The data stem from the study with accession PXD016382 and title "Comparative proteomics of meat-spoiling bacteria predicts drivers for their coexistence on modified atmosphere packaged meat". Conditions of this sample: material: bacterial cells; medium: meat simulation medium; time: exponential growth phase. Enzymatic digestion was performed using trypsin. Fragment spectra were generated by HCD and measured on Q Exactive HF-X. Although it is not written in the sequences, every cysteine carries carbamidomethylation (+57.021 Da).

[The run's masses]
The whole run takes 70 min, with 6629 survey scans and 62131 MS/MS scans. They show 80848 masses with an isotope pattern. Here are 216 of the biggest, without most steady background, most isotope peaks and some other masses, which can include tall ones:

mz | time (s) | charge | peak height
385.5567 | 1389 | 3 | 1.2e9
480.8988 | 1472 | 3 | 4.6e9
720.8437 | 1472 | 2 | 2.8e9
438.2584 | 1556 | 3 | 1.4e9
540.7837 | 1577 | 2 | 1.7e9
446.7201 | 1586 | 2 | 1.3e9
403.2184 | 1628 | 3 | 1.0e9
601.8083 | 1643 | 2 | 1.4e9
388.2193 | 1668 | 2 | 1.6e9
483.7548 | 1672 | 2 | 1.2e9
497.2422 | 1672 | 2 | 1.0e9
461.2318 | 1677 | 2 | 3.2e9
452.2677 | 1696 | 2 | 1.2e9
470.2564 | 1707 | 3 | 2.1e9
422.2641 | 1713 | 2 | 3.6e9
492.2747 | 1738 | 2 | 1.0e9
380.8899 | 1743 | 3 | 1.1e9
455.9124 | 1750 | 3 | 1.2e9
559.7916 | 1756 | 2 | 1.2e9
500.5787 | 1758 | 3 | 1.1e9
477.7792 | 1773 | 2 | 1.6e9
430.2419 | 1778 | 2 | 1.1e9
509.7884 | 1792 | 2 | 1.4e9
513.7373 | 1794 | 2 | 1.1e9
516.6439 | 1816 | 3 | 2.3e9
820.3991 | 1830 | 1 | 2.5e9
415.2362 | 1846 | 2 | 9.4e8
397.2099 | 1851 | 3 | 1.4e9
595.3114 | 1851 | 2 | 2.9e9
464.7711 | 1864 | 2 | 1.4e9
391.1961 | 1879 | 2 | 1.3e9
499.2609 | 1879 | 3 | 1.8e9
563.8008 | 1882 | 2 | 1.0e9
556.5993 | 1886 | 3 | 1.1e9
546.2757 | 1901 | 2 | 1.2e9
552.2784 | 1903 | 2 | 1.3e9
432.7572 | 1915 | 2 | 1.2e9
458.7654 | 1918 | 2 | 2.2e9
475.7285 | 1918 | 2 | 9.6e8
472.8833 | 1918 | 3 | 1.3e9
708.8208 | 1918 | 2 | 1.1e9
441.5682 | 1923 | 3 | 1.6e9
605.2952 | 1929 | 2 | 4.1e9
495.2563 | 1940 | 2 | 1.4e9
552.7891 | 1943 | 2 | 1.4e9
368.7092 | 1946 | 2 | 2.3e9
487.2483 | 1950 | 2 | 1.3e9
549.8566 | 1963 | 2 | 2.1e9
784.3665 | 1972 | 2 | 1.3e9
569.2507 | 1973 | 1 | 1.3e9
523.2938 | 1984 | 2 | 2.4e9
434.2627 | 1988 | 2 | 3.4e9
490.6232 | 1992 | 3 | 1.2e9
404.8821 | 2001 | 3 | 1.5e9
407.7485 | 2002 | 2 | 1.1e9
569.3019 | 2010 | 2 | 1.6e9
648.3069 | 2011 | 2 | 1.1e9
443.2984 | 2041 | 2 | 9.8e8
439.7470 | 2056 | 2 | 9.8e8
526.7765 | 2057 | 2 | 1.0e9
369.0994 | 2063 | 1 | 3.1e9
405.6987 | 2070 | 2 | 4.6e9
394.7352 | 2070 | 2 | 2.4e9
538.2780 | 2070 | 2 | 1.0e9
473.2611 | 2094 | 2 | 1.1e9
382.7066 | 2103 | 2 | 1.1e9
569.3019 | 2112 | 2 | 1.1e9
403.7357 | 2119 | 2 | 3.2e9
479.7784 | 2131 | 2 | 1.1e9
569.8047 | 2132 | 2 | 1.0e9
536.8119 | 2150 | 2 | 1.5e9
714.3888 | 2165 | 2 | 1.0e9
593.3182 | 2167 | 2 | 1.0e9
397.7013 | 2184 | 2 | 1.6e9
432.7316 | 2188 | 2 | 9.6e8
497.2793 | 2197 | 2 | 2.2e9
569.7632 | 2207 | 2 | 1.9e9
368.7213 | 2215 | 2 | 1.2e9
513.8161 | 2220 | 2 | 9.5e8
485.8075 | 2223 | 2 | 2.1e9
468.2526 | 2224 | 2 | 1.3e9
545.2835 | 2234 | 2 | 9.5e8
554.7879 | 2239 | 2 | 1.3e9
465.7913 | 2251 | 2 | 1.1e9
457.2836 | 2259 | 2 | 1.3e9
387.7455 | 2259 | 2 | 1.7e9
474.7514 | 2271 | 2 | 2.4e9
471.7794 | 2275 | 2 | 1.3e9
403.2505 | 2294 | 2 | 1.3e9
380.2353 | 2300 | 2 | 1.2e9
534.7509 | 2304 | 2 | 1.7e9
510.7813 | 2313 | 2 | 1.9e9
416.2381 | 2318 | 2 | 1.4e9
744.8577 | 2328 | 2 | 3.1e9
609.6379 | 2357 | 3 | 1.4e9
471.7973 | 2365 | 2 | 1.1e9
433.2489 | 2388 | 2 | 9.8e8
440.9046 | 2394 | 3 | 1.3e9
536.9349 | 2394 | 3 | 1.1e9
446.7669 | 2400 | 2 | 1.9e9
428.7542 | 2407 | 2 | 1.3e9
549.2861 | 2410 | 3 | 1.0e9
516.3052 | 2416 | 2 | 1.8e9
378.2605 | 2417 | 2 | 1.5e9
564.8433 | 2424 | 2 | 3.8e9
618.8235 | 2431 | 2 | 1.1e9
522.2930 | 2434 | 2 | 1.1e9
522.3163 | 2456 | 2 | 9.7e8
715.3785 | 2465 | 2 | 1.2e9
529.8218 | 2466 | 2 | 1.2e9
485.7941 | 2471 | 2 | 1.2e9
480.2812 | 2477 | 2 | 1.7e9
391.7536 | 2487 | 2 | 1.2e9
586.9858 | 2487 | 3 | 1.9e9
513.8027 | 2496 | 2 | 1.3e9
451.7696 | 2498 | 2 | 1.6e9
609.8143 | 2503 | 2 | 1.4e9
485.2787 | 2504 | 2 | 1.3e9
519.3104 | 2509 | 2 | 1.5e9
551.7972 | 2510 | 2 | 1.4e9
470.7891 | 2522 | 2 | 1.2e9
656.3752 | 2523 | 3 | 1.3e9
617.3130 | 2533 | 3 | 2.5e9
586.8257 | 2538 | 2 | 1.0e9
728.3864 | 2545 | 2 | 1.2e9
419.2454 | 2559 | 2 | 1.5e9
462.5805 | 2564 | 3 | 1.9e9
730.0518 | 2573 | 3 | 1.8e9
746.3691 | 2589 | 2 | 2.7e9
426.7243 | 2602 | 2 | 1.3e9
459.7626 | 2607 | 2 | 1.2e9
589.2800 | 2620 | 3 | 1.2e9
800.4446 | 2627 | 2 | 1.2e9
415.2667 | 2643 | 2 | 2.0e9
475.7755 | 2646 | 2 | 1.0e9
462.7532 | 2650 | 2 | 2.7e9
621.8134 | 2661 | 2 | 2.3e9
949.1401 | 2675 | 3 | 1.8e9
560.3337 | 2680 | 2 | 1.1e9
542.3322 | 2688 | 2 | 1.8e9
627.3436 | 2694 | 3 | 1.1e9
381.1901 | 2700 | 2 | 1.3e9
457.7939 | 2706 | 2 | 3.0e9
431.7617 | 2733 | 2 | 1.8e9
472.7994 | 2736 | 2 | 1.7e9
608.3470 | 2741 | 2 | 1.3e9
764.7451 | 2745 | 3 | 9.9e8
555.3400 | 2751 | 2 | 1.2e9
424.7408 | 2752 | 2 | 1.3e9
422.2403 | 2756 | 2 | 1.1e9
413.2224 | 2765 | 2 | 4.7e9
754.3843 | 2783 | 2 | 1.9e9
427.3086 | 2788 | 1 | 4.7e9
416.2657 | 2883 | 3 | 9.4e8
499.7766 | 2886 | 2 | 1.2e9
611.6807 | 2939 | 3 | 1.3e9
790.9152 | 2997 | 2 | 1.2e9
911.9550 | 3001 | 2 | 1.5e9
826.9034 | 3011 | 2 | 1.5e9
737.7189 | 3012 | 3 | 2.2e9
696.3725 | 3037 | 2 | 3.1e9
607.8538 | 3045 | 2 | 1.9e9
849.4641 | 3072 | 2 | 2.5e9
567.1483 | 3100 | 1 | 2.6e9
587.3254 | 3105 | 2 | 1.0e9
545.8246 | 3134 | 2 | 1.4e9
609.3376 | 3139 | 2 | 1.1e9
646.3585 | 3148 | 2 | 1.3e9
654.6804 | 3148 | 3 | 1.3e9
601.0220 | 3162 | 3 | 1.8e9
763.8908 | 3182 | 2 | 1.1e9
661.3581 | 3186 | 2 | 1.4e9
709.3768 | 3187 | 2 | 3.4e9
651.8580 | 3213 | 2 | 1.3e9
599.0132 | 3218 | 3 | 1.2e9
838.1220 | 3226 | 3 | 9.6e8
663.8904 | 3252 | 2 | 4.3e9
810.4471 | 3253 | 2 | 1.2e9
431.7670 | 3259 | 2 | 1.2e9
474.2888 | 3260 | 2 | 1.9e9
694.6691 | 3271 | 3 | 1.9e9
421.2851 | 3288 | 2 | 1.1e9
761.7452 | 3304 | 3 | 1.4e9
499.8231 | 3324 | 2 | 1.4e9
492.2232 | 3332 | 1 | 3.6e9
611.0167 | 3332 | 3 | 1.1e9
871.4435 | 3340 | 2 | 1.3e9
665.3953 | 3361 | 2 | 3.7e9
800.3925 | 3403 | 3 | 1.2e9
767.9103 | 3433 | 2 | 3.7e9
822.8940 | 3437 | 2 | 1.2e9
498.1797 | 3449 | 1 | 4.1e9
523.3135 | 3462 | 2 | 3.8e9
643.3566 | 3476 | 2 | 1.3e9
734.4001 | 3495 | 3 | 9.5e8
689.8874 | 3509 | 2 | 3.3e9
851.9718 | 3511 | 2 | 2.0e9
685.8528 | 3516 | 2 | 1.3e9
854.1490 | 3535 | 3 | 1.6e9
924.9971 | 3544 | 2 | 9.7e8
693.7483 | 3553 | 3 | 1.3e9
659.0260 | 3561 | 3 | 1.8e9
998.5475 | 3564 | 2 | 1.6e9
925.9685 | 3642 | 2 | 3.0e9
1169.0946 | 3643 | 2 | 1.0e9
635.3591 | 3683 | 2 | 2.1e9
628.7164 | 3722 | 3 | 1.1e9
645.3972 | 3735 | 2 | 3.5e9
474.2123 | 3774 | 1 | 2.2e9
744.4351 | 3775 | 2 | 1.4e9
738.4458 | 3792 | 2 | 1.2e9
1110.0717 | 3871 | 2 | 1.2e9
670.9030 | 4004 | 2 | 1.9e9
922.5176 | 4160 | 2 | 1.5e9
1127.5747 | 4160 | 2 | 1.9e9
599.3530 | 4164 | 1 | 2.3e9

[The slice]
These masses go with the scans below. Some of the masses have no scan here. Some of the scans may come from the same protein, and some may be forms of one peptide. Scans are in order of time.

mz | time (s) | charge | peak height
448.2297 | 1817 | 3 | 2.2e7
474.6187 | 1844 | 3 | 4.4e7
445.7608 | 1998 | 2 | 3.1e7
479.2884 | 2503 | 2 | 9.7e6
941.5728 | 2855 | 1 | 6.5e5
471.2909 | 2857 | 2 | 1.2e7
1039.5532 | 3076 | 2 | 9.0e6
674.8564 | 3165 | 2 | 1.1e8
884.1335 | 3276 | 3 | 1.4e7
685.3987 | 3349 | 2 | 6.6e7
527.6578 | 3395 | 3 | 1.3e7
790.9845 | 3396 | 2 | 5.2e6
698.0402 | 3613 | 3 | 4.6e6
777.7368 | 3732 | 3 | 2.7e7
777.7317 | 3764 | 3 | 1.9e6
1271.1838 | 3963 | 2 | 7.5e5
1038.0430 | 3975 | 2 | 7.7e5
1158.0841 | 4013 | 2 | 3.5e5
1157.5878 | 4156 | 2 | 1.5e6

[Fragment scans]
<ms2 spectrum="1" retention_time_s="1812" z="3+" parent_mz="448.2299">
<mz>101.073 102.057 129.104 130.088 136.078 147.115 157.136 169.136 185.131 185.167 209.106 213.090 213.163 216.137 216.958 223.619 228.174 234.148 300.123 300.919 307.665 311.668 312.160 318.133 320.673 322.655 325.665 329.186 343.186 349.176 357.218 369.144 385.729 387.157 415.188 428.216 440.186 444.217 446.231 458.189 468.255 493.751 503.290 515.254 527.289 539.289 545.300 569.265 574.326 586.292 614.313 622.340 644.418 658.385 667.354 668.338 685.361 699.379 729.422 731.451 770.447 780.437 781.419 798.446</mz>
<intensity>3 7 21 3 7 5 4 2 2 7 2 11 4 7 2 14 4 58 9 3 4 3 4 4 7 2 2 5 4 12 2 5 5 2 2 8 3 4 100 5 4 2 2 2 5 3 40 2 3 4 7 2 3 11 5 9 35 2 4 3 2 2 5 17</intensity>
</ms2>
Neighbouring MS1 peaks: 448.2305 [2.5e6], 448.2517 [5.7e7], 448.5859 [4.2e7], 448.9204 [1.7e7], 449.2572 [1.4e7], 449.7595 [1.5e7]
Fragment matches: 322.655 (y5++); 444.217 (y8++ +AAT); 493.751 (y9++ +V); 527.289 (b5); 699.379 (b7 +AT); 102.057 (a1); 329.186 (a3)
Shortlist: {"ENIVAATHCATR": 0.55}
Probable co-eluting peptide: VKEEQAIVPDSK (3+), giving 147.115 (y1); 228.174 (b2); 234.148 (y2); 349.176 (y3); 357.218 (b3); 446.231 (y4); 545.300 (y5); 658.385 (y6); 685.361 (b6); 729.422 (y7); 798.446 (b7)

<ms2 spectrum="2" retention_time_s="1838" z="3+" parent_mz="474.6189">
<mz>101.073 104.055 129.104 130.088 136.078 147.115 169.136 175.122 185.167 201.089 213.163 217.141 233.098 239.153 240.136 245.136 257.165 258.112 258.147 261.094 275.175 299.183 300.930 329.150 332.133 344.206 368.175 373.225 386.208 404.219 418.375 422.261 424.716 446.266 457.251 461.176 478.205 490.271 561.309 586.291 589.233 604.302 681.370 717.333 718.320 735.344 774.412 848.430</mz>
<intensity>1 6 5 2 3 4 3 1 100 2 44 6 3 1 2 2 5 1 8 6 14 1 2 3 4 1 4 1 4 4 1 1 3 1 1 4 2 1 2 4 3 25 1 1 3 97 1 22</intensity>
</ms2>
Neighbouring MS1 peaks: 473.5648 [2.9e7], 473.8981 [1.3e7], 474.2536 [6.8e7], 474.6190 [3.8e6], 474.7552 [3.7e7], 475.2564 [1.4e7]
Fragment matches: 147.115 (y1 +K); 275.175 (y3 +AG); 490.271 (y5 +SQ); 561.309 (y6 +A); 774.412 (y8 +NV); 129.104 (y1-H2O); 130.088 (y1-NH3); 257.165 (y3-H2O); 258.147 (y3-NH3); 386.208 (y4-NH3); 373.225 (b7-NH3++); 422.261 (b8-H2O++); 101.073 (immonium Q)
Shortlist: {"KVGHIINVASQAGK": 0.90}

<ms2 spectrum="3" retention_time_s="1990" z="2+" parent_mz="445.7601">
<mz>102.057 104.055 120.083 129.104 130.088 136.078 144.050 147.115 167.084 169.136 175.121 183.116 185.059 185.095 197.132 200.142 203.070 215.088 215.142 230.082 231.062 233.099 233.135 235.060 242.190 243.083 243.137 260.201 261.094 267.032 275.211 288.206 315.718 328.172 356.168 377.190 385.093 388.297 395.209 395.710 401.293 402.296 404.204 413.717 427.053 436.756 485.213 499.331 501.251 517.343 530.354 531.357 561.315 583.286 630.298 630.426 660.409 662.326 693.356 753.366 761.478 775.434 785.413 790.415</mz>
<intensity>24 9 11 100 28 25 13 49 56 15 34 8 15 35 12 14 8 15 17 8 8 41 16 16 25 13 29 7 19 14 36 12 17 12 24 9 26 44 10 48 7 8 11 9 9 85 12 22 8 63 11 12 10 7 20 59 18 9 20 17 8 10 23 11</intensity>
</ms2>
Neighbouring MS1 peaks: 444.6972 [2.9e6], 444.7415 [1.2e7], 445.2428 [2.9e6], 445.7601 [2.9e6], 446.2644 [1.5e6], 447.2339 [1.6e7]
Fragment matches: 147.115 (y1 +K); 275.211 (y2 +K); 388.297 (y3 +L); 517.343 (y4 +E); 630.426 (y5 +I); 315.718 (y5++); 261.094 (b2 +EM); 129.104 (y1-H2O); 130.088 (y1-NH3); 499.331 (y4-H2O); 243.083 (b2-H2O); 356.168 (b3-H2O); 485.213 (b4-H2O); 102.057 (a1); 233.099 (a2); 436.756 (precursor-H2O++); 104.055 (immonium M)
Shortlist: {"EMIELKK": 0.98}

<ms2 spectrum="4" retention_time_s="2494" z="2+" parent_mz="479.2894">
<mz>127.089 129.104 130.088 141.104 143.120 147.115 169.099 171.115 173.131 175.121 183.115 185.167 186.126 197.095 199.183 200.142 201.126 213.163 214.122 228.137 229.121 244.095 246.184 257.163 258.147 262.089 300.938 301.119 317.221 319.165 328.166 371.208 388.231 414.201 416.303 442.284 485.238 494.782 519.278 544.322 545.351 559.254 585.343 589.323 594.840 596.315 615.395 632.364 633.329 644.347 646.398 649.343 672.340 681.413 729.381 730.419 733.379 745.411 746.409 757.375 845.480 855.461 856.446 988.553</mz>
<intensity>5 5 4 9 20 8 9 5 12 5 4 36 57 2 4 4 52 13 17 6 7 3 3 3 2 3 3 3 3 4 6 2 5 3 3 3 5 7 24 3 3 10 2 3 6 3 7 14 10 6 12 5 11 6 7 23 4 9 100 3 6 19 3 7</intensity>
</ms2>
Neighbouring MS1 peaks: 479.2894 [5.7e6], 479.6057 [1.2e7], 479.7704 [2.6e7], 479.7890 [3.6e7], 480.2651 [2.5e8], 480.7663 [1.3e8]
Fragment matches: 175.121 (y1 +R); 442.284 (y4 +GIP); 589.323 (y5 +M(+15.99)); 745.411 (y7 +GV); 213.163 (b2 +IV); 681.413 (y7-CH4SO); 185.167 (a2)
Shortlist: {"IVGVM(+15.99)GIPR": 0.90}
Probable co-eluting peptide: NVNIMNVR (2+), giving 214.122 (b2); 328.166 (b3); 519.278 (y4); 632.364 (y5); 746.409 (y6); 845.480 (y7)

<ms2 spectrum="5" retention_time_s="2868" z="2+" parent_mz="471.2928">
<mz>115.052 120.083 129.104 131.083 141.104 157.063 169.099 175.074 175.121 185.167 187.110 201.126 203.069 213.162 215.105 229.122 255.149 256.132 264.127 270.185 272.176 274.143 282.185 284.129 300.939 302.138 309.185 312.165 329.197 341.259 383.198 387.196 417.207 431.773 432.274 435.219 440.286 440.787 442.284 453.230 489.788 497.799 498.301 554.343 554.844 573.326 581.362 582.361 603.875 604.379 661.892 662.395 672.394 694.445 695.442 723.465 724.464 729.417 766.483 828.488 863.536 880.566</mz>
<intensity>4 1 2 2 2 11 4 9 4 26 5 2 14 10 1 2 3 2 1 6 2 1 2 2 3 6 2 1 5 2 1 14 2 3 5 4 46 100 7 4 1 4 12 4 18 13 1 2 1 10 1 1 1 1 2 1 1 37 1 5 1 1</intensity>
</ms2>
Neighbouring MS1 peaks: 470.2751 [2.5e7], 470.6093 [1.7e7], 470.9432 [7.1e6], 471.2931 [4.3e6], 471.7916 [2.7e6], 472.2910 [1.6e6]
Against scan 4, the neutral mass is about 15.99 Da lighter. The peaks in common include that scan's b2, y1 and y4. Moved by the same mass: that scan's y5 to 573.326, y7 to 729.417.
Fragment matches: 175.121 (y1 +R); 272.176 (y2 +P); 442.284 (y4 +GI); 573.326 (y5 +M); 672.394 (y6 +V); 729.417 (y7 +G); 828.488 (y8 +V); 213.162 (b2 +IV); 270.185 (b3 +G); 255.149 (y2-NH3); 185.167 (a2)
Shortlist: {"IVGVMGIPR": 0.98}

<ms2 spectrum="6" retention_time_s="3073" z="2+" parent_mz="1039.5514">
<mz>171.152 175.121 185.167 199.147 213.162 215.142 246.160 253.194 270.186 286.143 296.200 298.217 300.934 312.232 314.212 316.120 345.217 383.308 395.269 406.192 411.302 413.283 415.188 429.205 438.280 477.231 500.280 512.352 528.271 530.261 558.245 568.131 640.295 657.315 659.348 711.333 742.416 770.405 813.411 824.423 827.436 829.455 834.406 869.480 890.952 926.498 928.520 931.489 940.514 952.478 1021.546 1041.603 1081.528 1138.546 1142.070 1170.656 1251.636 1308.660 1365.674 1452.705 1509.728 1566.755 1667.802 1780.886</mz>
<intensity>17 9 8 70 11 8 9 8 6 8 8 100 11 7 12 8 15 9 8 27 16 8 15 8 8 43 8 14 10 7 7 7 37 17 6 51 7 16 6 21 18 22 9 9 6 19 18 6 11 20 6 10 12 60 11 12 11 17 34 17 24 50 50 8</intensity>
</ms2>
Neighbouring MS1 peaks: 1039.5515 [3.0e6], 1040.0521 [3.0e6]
Fragment matches: 175.121 (y1 +R); 246.160 (y2 +A); 406.192 (y3 +C); 477.231 (y4 +A); 640.295 (y5 +Y); 711.333 (y6 +A); 824.423 (y7 +I); 952.478 (y8 +Q); 1081.528 (y9 +E); 1138.546 (y10 +G); 1251.636 (y11 +L); 1308.660 (y12 +G); 1365.674 (y13 +G); 1452.705 (y14 +S); 1509.728 (y15 +G); 1566.755 (y16 +G); 1667.802 (y17 +T); 834.406 (y17++); 1780.886 (y18 +I); 890.952 (y18++); 199.147 (b2 +VV); 298.217 (b3 +V); 411.302 (b4 +I); 512.352 (b5 +T); 171.152 (a2); 383.308 (a4); 185.167 (int. VI-CO); 213.162 (int. VI); 215.142 (int. IT); 296.200 (int. VIT-H2O); 312.232 (int. VVI); 314.212 (int. VIT); 413.283 (int. VVIT)
Shortlist: {"VVVITGGSGGLGEQIAYACAR": 0.99}

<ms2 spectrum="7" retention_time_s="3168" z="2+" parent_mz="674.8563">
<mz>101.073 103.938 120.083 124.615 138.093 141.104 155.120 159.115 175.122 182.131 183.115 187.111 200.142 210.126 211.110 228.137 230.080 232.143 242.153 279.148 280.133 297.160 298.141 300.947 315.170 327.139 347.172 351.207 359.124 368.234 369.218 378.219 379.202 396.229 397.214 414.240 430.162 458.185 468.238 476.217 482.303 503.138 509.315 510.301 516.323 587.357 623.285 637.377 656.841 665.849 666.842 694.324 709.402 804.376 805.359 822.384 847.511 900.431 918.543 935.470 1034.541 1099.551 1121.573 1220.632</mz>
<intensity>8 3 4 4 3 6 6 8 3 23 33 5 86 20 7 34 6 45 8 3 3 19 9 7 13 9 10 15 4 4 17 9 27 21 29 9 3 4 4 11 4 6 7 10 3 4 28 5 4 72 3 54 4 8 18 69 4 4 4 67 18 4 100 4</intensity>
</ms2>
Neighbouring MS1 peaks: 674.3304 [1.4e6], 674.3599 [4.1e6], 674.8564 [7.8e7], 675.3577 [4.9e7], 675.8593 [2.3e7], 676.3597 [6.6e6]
Fragment matches: 175.122 (y1 +R); 232.143 (y2 +G); 347.172 (y3 +D); 476.217 (y4 +E); 623.285 (y5 +F); 694.324 (y6 +A); 822.384 (y7 +Q); 935.470 (y8 +I); 468.238 (y8++); 1034.541 (y9 +V); 1121.573 (y10 +S); 1220.632 (y11 +V); 228.137 (b2 +QV); 315.170 (b3 +S); 414.240 (b4 +V); 804.376 (y7-H2O); 805.359 (y7-NH3); 210.126 (b2-H2O); 211.110 (b2-NH3); 297.160 (b3-H2O); 298.141 (b3-NH3); 396.229 (b4-H2O); 397.214 (b4-NH3); 509.315 (b5-H2O); 510.301 (b5-NH3); 637.377 (b6-H2O); 709.402 (b7-NH3); 1099.551 (b10-H2O); 101.073 (a1); 200.142 (a2); 665.849 (precursor-H2O++); 159.115 (int. VS-CO); 187.111 (int. VS); 242.153 (int. IQ); 120.083 (immonium F)
Shortlist: {"QVSVIQAFEDGR": 0.99}
Probable co-eluting peptide: DNEAAFLAGVAAAK (2+), giving 230.080 (b2); 359.124 (b3); 430.162 (b4); 516.323 (y6); 587.357 (y7); 847.511 (y9)

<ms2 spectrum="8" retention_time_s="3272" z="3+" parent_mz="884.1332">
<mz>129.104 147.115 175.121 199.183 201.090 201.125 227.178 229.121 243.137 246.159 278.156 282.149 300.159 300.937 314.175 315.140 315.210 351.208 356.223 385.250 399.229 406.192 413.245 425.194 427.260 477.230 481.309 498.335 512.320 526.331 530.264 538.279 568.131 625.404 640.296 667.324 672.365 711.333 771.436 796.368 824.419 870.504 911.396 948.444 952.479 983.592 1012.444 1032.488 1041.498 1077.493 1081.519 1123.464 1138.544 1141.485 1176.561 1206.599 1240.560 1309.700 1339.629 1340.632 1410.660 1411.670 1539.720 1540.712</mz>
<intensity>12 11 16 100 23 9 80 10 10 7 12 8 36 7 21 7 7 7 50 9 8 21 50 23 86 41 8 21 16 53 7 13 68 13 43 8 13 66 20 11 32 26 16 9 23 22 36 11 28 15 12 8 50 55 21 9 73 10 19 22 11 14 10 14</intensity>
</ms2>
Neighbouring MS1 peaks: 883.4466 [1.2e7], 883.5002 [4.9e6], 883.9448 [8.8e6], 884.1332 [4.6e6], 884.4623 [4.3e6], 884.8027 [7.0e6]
Against scan 6, the neutral mass is about 572.29 Da heavier. Shared peaks include that scan's y3, y4, y5, y6, y7, y8, y9 and y10. Shifted by that mass: scan 6's b2 to 771.436 (b7 here), b3 to 870.504 (b8 here), b4 to 983.592 (b9 here).
Fragment matches: 175.121 (y1 +R); 246.159 (y2 +A); 406.192 (y3 +C); 477.230 (y4 +A); 640.296 (y5 +Y); 711.333 (y6 +A); 824.419 (y7 +I); 952.479 (y8 +Q); 1081.519 (y9 +E); 1138.544 (y10 +G); 229.121 (b2 +DL); 672.365 (b6); 771.436 (b7 +V); 870.504 (b8 +V); 983.592 (b9 +I); 201.125 (a2); 282.149 (int. LGE-H2O); 300.159 (int. LGE)
Shortlist: {"DLTDKVVVITGGSGGLGEQIAYACAR": 0.99}
Probable co-eluting peptide: LIEAVVETDEELM(+15.99)MK (2+), giving 147.115 (y1); 227.178 (b2); 278.156 (y2); 356.223 (b3); 425.194 (y3); 427.260 (b4); 526.331 (b5); 538.279 (y4); 625.404 (b6); 667.324 (y5); 796.368 (y6); 911.396 (y7); 1012.444 (y8); 1141.485 (y9); 1240.560 (y10); 1339.629 (y11); 1410.660 (y12); 1539.720 (y13)

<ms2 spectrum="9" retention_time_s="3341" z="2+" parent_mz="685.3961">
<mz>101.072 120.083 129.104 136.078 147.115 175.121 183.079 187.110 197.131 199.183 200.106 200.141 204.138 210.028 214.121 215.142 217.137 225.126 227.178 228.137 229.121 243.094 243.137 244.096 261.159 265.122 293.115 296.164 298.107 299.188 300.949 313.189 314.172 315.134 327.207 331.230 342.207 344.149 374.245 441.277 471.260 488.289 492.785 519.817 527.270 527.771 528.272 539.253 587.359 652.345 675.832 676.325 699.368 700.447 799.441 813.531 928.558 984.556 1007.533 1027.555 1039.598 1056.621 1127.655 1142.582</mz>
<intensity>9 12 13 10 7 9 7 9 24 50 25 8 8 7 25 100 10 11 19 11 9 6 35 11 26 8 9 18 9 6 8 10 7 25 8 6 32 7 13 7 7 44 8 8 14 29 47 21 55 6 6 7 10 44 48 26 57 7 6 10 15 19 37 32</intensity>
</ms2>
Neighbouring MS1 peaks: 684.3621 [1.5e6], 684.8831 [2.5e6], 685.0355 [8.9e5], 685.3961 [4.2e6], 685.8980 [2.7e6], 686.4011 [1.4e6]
Fragment matches: 147.115 (y1 +K); 204.138 (y2 +G); 261.159 (y3 +G); 374.245 (y4 +L); 488.289 (y5 +N); 587.359 (y6 +V); 700.447 (y7 +L); 813.531 (y8 +L); 928.558 (y9 +D); 1056.621 (y10 +Q); 1127.655 (y11 +A); 243.137 (b2 +EI); 314.172 (b3 +A); 129.104 (y1-H2O); 187.110 (y2-NH3); 471.260 (y5-NH3); 1039.598 (y10-NH3); 225.126 (b2-H2O); 296.164 (b3-H2O); 539.253 (b5-H2O); 652.345 (b6-H2O); 215.142 (a2); 199.183 (int. LL-CO); 200.106 (int. AQ); 200.141 (int. NL-CO); 214.121 (int. VN); 227.178 (int. LL); 228.137 (int. NL); 229.121 (int. DL); 244.096 (int. QD); 313.189 (int. IAQ); 315.134 (int. AQD); 327.207 (int. LVN); 342.207 (int. DLL); 441.277 (int. DLLV); 101.072 (immonium Q)
Shortlist: {"EIAQDLLVNLGGK": 0.99}

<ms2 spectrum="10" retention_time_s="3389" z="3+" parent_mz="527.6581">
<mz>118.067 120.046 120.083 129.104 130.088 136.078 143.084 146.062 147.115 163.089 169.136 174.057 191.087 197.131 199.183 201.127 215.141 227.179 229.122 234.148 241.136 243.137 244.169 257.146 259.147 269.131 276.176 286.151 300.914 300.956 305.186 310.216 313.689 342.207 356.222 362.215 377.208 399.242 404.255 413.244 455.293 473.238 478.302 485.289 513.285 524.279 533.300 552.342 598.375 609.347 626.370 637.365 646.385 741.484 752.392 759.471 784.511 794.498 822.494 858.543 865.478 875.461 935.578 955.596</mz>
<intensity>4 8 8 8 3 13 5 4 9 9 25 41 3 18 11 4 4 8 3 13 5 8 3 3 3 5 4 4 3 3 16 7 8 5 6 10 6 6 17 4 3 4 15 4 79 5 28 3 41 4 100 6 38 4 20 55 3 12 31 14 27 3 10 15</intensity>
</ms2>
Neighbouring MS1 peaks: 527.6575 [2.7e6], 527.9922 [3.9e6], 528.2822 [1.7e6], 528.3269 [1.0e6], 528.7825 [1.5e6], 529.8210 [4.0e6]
Fragment matches: 147.115 (y1 +K); 234.148 (y2 +S); 305.186 (y3 +A); 404.255 (y4 +V); 533.300 (y5 +E); 646.385 (y6 +L); 759.471 (y7 +L); 858.543 (y8 +V); 955.596 (y9 +P); 478.302 (y9++); 399.242 (b3 +REL); 513.285 (b4 +N); 257.146 (b4++); 626.370 (b5 +L); 313.689 (b5++); 362.215 (b6++ +P); 822.494 (b7 +V); 935.578 (b8 +L); 129.104 (y1-H2O); 130.088 (y1-NH3); 269.131 (b2-NH3); 609.347 (b5-NH3); 485.289 (a4); 598.375 (a5); 794.498 (a7); 169.136 (int. PV-CO); 197.131 (int. PV); 199.183 (int. LL-CO); 201.127 (int. EV-CO); 215.141 (int. EL-CO); 227.179 (int. LL); 229.122 (int. EV); 243.137 (int. EL); 310.216 (int. LPV); 342.207 (int. LEV); 356.222 (int. LLE); 413.244 (int. LEVA); 455.293 (int. VLLE); 552.342 (int. PVLLE)
Shortlist: {"RELNLPVLLEVASK": 0.99}

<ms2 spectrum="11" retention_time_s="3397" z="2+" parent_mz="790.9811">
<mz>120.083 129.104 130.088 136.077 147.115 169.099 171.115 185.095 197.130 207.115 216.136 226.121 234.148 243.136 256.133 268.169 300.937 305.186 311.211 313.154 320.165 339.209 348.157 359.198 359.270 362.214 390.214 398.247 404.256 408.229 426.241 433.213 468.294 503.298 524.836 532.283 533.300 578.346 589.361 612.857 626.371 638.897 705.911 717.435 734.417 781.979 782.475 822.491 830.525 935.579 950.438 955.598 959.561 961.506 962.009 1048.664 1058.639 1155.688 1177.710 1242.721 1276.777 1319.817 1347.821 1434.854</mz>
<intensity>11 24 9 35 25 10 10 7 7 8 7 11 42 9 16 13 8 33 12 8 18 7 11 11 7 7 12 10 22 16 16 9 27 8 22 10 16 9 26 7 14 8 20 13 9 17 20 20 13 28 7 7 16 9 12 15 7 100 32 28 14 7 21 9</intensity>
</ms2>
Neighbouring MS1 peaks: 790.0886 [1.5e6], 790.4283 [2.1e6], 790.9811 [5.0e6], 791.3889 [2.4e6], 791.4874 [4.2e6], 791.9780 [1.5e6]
The same neutral mass as scan 10, at another charge and at about the same time. Recurring here: that scan's b7, b8, y1, y2, y3, y4, y5 and y9.
Fragment matches: 147.115 (y1 +K); 234.148 (y2 +S); 305.186 (y3 +A); 404.256 (y4 +V); 533.300 (y5 +E); 955.598 (y9); 626.371 (b5); 822.491 (b7 +PV); 935.579 (b8 +L); 468.294 (b8++); 1048.664 (b9 +L); 524.836 (b9++); 1177.710 (b10 +E); 589.361 (b10++); 1276.777 (b11 +V); 638.897 (b11++); 1347.821 (b12 +A); 1434.854 (b13 +S); 129.104 (y1-H2O); 130.088 (y1-NH3); 216.136 (y2-H2O); 1319.817 (a12); 781.979 (precursor-H2O++); 782.475 (precursor-NH3++); 197.130 (int. PV); 243.136 (int. EL)
Shortlist: {"RELNLPVLLEVASK": 0.99}
Probable co-eluting peptide: LGPASPVEITLLSQR (2+), giving 171.115 (b2); 268.169 (b3); 339.209 (b4); 390.214 (y3); 426.241 (b5); 503.298 (y4); 717.435 (y6); 830.525 (y7); 959.561 (y8); 1058.639 (y9); 1155.688 (y10); 1242.721 (y11)

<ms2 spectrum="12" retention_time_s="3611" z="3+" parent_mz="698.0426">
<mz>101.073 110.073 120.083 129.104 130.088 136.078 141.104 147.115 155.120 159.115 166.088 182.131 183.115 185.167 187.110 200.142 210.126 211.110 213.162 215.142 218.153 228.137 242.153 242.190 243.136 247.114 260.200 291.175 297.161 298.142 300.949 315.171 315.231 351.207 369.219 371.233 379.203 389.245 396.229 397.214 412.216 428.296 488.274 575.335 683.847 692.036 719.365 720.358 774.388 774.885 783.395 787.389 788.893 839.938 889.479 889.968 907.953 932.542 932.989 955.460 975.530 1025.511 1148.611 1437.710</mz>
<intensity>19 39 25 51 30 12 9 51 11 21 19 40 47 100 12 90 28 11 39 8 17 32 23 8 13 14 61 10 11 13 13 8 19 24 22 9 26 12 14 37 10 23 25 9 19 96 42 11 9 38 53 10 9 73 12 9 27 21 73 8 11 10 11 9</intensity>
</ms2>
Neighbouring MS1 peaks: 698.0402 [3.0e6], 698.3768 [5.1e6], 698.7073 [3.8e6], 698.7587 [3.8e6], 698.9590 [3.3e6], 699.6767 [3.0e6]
Compared with scan 7, this peptide measures about 743.41 Da heavier. The peaks in common include scan 7's b2 and b3. Shifted by that mass, divided by the ion's charge: scan 7's y8++ to 839.938 (y14++ here).
Fragment matches: 147.115 (y1 +K); 260.200 (y2 +L); 389.245 (y3 +E); 488.274 (y8++); 683.847 (y11++ +FED); 719.365 (y12++ +A); 783.395 (y13++ +Q); 839.938 (y14++ +I); 889.479 (y15++ +V); 932.989 (y16++ +S); 228.137 (b2 +QV); 315.171 (b3 +S); 129.104 (y1-H2O); 130.088 (y1-NH3); 242.190 (y2-H2O); 371.233 (y3-H2O); 774.388 (y13-H2O++); 774.885 (y13-NH3++); 210.126 (b2-H2O); 211.110 (b2-NH3); 297.161 (b3-H2O); 298.142 (b3-NH3); 396.229 (b4-H2O); 397.214 (b4-NH3); 907.953 (b16-H2O++); 101.073 (a1); 200.142 (a2); 692.036 (precursor-H2O+++); 159.115 (int. VS-CO); 185.167 (int. VI-CO); 187.110 (int. VS); 213.162 (int. VI); 215.142 (int. IE-CO); 242.153 (int. IQ); 243.136 (int. IE); 120.083 (immonium F)
Shortlist: {"QVSVIQAFEDGREMIELK": 0.99}

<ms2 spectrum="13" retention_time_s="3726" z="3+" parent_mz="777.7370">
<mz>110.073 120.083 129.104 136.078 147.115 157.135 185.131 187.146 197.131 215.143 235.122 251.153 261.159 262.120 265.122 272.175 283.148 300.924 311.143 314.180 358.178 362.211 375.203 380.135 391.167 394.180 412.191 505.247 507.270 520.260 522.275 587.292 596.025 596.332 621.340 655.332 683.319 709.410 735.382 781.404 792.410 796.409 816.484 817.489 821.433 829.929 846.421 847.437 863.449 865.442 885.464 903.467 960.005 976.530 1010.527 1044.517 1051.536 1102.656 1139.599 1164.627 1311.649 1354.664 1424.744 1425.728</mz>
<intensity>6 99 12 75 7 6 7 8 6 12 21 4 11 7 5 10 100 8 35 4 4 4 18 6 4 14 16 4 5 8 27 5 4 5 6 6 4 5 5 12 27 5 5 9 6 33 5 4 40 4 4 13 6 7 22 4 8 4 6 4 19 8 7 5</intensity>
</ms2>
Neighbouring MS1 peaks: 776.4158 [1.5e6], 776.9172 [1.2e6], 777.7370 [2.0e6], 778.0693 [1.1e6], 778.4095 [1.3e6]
Fragment matches: 147.115 (y1 +K); 261.159 (y2 +N); 375.203 (y3 +N); 522.275 (y4 +F); 621.340 (y5 +V); 735.382 (y6 +N); 792.410 (y7 +G); 863.449 (y8 +A); 976.530 (y9 +I); 1139.599 (y10 +Y); 1311.649 (y12 +GD); 1424.744 (y13 +I); 781.404 (y14++ +H); 829.929 (y15++ +P); 903.467 (y16++ +F); 960.005 (y17++ +L); 1010.527 (y18++ +T); 311.143 (b2 +FY); 412.191 (b3 +T); 1354.664 (b11); 129.104 (y1-H2O); 358.178 (y3-NH3); 505.247 (y4-NH3); 846.421 (y8-NH3); 394.180 (b3-H2O); 507.270 (b4-H2O); 587.292 (b10-H2O++); 283.148 (a2); 157.135 (int. IA-CO); 185.131 (int. IA); 187.146 (int. TL-CO); 197.131 (int. TL-H2O); 215.143 (int. TL); 235.122 (int. PH); 251.153 (int. HI); 262.120 (int. FN); 265.122 (int. YT); 362.211 (int. TLF); 520.260 (int. PHIGD); 683.319 (int. PHIGDY); 110.073 (immonium H); 120.083 (immonium F); 136.078 (immonium Y)
Shortlist: {"FYTLFPHIGDYIAGNVFNNK selected as M+1": 0.99}

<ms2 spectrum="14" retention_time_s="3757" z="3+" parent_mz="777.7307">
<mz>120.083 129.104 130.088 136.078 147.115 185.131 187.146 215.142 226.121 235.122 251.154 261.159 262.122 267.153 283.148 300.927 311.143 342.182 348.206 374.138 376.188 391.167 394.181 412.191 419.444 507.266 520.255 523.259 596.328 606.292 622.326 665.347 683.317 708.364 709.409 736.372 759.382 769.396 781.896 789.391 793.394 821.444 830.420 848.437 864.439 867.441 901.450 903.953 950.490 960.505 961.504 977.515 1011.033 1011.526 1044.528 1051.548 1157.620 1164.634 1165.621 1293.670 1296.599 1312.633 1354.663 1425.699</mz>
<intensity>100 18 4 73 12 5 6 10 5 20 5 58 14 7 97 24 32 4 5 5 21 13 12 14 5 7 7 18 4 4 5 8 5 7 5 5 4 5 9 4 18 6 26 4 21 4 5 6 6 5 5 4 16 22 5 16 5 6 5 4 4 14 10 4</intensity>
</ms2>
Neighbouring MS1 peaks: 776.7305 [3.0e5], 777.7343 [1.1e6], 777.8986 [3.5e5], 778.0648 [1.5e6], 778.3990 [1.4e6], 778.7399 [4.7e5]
Fragment matches: 147.115 (y1 +K); 261.159 (y2 +N); 376.188 (y3 +N(+0.98)); 523.259 (y4 +F); 622.326 (y5 +V); 736.372 (y6 +N); 793.394 (y7 +G); 864.439 (y8 +A); 977.515 (y9 +I); 1312.633 (y12 +GDY); 781.896 (y14++ +HI); 830.420 (y15++ +P); 903.953 (y16++ +F); 960.505 (y17++ +L); 1011.033 (y18++ +T); 311.143 (b2 +FY); 412.191 (b3 +T); 769.396 (b6 +LFP); 1354.663 (b11); 129.104 (y1-H2O); 130.088 (y1-NH3); 394.181 (b3-H2O); 507.266 (b4-H2O); 283.148 (a2); 185.131 (int. IA); 187.146 (int. TL-CO); 215.142 (int. TL); 235.122 (int. PH); 251.154 (int. HI); 342.182 (int. AGNV); 348.206 (int. PHI); 520.255 (int. PHIGD); 120.083 (immonium F); 136.078 (immonium Y); 1011.526 (y18++ isotope)
Shortlist: {"FYTLFPHIGDYIAGNVFN(+0.98)NK": 0.95, "FYTLFPHIGDYIAGNVFNN(+0.98)K": 0.05}
Same sequence; the site is what is uncertain.

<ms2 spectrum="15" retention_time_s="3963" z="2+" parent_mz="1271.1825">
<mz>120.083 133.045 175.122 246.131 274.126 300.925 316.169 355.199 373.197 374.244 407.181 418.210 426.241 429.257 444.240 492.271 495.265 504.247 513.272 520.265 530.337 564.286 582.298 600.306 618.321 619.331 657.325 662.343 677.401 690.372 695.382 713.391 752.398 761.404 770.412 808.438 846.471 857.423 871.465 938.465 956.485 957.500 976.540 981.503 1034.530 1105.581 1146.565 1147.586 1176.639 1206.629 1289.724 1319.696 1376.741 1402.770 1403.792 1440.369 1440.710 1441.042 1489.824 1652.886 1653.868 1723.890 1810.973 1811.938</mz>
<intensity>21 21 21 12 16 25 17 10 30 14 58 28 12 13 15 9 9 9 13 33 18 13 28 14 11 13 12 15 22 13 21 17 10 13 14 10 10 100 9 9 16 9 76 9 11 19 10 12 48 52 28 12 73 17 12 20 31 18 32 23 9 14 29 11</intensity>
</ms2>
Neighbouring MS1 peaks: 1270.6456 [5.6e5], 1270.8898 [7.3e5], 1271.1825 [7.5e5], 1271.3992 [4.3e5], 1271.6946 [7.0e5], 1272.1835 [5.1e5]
Fragment matches: 374.244 (y3 +NLK); 530.337 (y5 +GV); 677.401 (y6 +F); 808.438 (y7 +M); 976.540 (y9 +PA); 1105.581 (y10 +E); 1206.629 (y11 +T); 1319.696 (y12 +I); 1376.741 (y13 +G); 1489.824 (y14 +L); 1652.886 (y15 +Y); 1723.890 (y16 +A); 1810.973 (y17 +S); 444.240 (b5); 618.321 (b7 +SS); 355.199 (b4-H2O); 426.241 (b5-H2O); 513.272 (b6-H2O); 600.306 (b7-H2O); 713.391 (b8-H2O); 871.465 (b10-H2O); 1034.530 (b11-H2O); 1147.586 (b12-H2O); 407.181 (int. AMFG); 418.210 (int. FGVN); 120.083 (immonium F)
Shortlist: {"SLATASSISAYLGITEPAMFGVNLK": 0.99}

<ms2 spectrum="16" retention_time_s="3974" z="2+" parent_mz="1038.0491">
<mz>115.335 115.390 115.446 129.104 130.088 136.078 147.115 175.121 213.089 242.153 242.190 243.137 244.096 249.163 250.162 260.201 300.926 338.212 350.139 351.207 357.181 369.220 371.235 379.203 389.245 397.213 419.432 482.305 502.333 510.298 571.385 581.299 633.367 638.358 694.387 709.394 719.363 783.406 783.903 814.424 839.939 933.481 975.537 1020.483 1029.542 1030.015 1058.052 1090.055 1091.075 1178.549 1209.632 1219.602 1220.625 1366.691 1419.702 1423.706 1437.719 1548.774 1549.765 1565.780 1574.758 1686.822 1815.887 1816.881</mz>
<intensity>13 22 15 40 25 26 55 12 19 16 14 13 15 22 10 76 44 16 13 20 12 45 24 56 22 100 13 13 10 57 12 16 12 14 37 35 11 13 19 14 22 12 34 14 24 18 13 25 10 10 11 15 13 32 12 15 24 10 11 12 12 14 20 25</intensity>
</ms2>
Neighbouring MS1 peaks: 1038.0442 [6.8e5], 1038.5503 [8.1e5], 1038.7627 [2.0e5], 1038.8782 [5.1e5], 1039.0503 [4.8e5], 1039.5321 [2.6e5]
Compared with scan 12, the neutral mass is about 17.02 Da lighter. Shared peaks include scan 12's y1, y2, y3, y12++, y13++ and y14++.
Fragment matches: 147.115 (y1 +K); 260.201 (y2 +L); 389.245 (y3 +E); 502.333 (y4 +I); 633.367 (y5 +M); 975.537 (y8 +GRE); 1219.602 (y10 +ED); 1366.691 (y11 +F); 1437.719 (y12 +A); 719.363 (y12++); 1565.780 (y13 +Q); 783.406 (y13++); 839.939 (y14++ +I); 397.213 (b4); 510.298 (b5 +I); 638.358 (b6 +Q); 709.394 (b7 +A); 1686.822 (b15); 1815.887 (b16 +E); 129.104 (y1-H2O); 130.088 (y1-NH3); 242.190 (y2-H2O); 371.235 (y3-H2O); 1419.702 (y12-H2O); 1548.774 (y13-NH3); 379.203 (b4-H2O); 369.220 (a4); 482.305 (a5); 1029.542 (precursor-NH3++); 242.153 (int. IQ); 243.137 (int. IE); 783.903 (y13++ isotope); 1549.765 (y13-NH3 isotope); 1816.881 (b16 isotope)
Shortlist: {"(-17.03)-QVSVIQAFEDGREMIELK": 0.90}

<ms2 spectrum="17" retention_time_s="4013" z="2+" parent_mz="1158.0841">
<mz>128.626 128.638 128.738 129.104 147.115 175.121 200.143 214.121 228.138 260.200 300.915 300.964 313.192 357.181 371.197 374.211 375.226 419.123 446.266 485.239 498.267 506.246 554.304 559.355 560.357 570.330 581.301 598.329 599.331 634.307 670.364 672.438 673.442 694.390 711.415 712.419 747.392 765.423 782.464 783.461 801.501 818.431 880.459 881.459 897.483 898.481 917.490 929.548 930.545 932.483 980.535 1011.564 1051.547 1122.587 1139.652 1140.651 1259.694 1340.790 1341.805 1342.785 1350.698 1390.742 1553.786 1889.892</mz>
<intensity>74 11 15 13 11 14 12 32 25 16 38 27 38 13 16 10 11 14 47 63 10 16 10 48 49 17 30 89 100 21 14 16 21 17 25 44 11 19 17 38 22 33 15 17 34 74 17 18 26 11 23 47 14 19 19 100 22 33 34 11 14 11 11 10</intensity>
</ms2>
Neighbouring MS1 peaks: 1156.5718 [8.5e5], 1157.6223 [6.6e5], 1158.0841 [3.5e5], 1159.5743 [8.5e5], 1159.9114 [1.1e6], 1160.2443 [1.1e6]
Fragment matches: 175.121 (y1 +R); 506.246 (y4 +MAE); 634.307 (y5 +Q); 747.392 (y6 +L); 818.431 (y7 +A); 917.490 (y8 +V); 1259.694 (y11 +TQL); 1390.742 (y12 +M); 214.121 (b2 +VN); 313.192 (b3 +V)
Shortlist: {"VNVLGMM(+15.99)YMTQLVALQMAER selected as M+1": 0.55, "VNVLGM(+15.99)MYMTQLVALQMAER selected as M+1": 0.30}
Same sequence; the site is what is uncertain.

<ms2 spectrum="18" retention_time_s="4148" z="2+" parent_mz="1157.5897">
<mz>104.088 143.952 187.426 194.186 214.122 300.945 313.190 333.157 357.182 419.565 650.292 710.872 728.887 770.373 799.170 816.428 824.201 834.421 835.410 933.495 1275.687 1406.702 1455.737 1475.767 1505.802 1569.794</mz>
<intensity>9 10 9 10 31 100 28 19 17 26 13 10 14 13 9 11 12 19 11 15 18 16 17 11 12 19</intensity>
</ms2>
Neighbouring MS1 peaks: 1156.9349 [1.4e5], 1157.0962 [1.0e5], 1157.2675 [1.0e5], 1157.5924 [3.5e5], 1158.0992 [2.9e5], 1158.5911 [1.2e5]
Fragment matches: 650.292 (y5); 834.421 (y7 +AL); 933.495 (y8 +V); 1275.687 (y11 +TQL); 1569.794 (y13 +YM); 214.122 (b2 +VN); 313.190 (b3 +V); 1505.802 (y13-CH4SO)
Shortlist: {"VNVLGMMYMTQLVALQM(+15.99)AER": 0.90}

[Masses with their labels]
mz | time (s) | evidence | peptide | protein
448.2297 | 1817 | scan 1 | ENIVAATHCATR (uncertain) | protein-N(pi)-phosphohistidine--sucrose phosphotransferase (A0AAW9JMA3), if the peptide is right
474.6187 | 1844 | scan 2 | KVGHIINVASQAGK | SDR family oxidoreductase (A0AAW9K353)
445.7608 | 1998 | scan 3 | EMIELKK | PTS glucitol/sorbitol transporter subunit IIA (A0AAW9K1V9)
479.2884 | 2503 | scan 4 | IVGVM(+15.99)GIPR | SDR family oxidoreductase (A0AAW9K353)
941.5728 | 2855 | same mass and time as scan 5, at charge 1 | IVGVMGIPR | SDR family oxidoreductase (A0AAW9K353)
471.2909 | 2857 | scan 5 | IVGVMGIPR | SDR family oxidoreductase (A0AAW9K353)
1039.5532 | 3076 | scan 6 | VVVITGGSGGLGEQIAYACAR | SDR family oxidoreductase (A0AAW9K353)
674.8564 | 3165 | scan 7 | QVSVIQAFEDGR | PTS glucitol/sorbitol transporter subunit IIA (A0AAW9K1V9)
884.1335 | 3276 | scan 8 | DLTDKVVVITGGSGGLGEQIAYACAR | SDR family oxidoreductase (A0AAW9K353)
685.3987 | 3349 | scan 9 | EIAQDLLVNLGGK | protein-N(pi)-phosphohistidine--sucrose phosphotransferase (A0AAW9JMA3)
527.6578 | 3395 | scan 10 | RELNLPVLLEVASK | SDR family oxidoreductase (A0AAW9K353)
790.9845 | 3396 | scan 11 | RELNLPVLLEVASK | SDR family oxidoreductase (A0AAW9K353)
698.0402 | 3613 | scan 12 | QVSVIQAFEDGREMIELK | PTS glucitol/sorbitol transporter subunit IIA (A0AAW9K1V9)
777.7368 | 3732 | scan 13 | FYTLFPHIGDYIAGNVFNNK selected as M+1 | SDR family oxidoreductase (A0AAW9K353)
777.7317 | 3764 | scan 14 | FYTLFPHIGDYIAGNVFN(+0.98)NK (site uncertain) | SDR family oxidoreductase (A0AAW9K353)
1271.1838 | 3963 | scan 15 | SLATASSISAYLGITEPAMFGVNLK | protein-N(pi)-phosphohistidine--sucrose phosphotransferase (A0AAW9JMA3)
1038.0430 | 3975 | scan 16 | (-17.03)-QVSVIQAFEDGREMIELK | PTS glucitol/sorbitol transporter subunit IIA (A0AAW9K1V9)
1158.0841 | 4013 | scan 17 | VNVLGMM(+15.99)YMTQLVALQMAER selected as M+1 (site uncertain) | SDR family oxidoreductase (A0AAW9K353)
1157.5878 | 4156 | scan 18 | VNVLGMMYMTQLVALQM(+15.99)AER | SDR family oxidoreductase (A0AAW9K353)

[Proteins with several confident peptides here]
- Scans 2, 4, 5, 6, 8, 10, 11, 13, 14, 17 and 18: 7 peptides of SDR family oxidoreductase (RAK27_05815, A0AAW9K353). These scans cover residues 7-32, 118-151 and 225-267 of its 267 residues.
- Scans 3, 7, 12 and 16: 3 peptides of PTS glucitol/sorbitol transporter subunit IIA (RAK27_01410, A0AAW9K1V9). These scans cover residues 34-52 of its 119 residues.
- Scans 9 and 15: 2 peptides of protein-N(pi)-phosphohistidine--sucrose phosphotransferase (RAK27_02515, A0AAW9JMA3). These scans cover residues 5-17 and 375-399 of its 478 residues. Scan 1 may belong here too.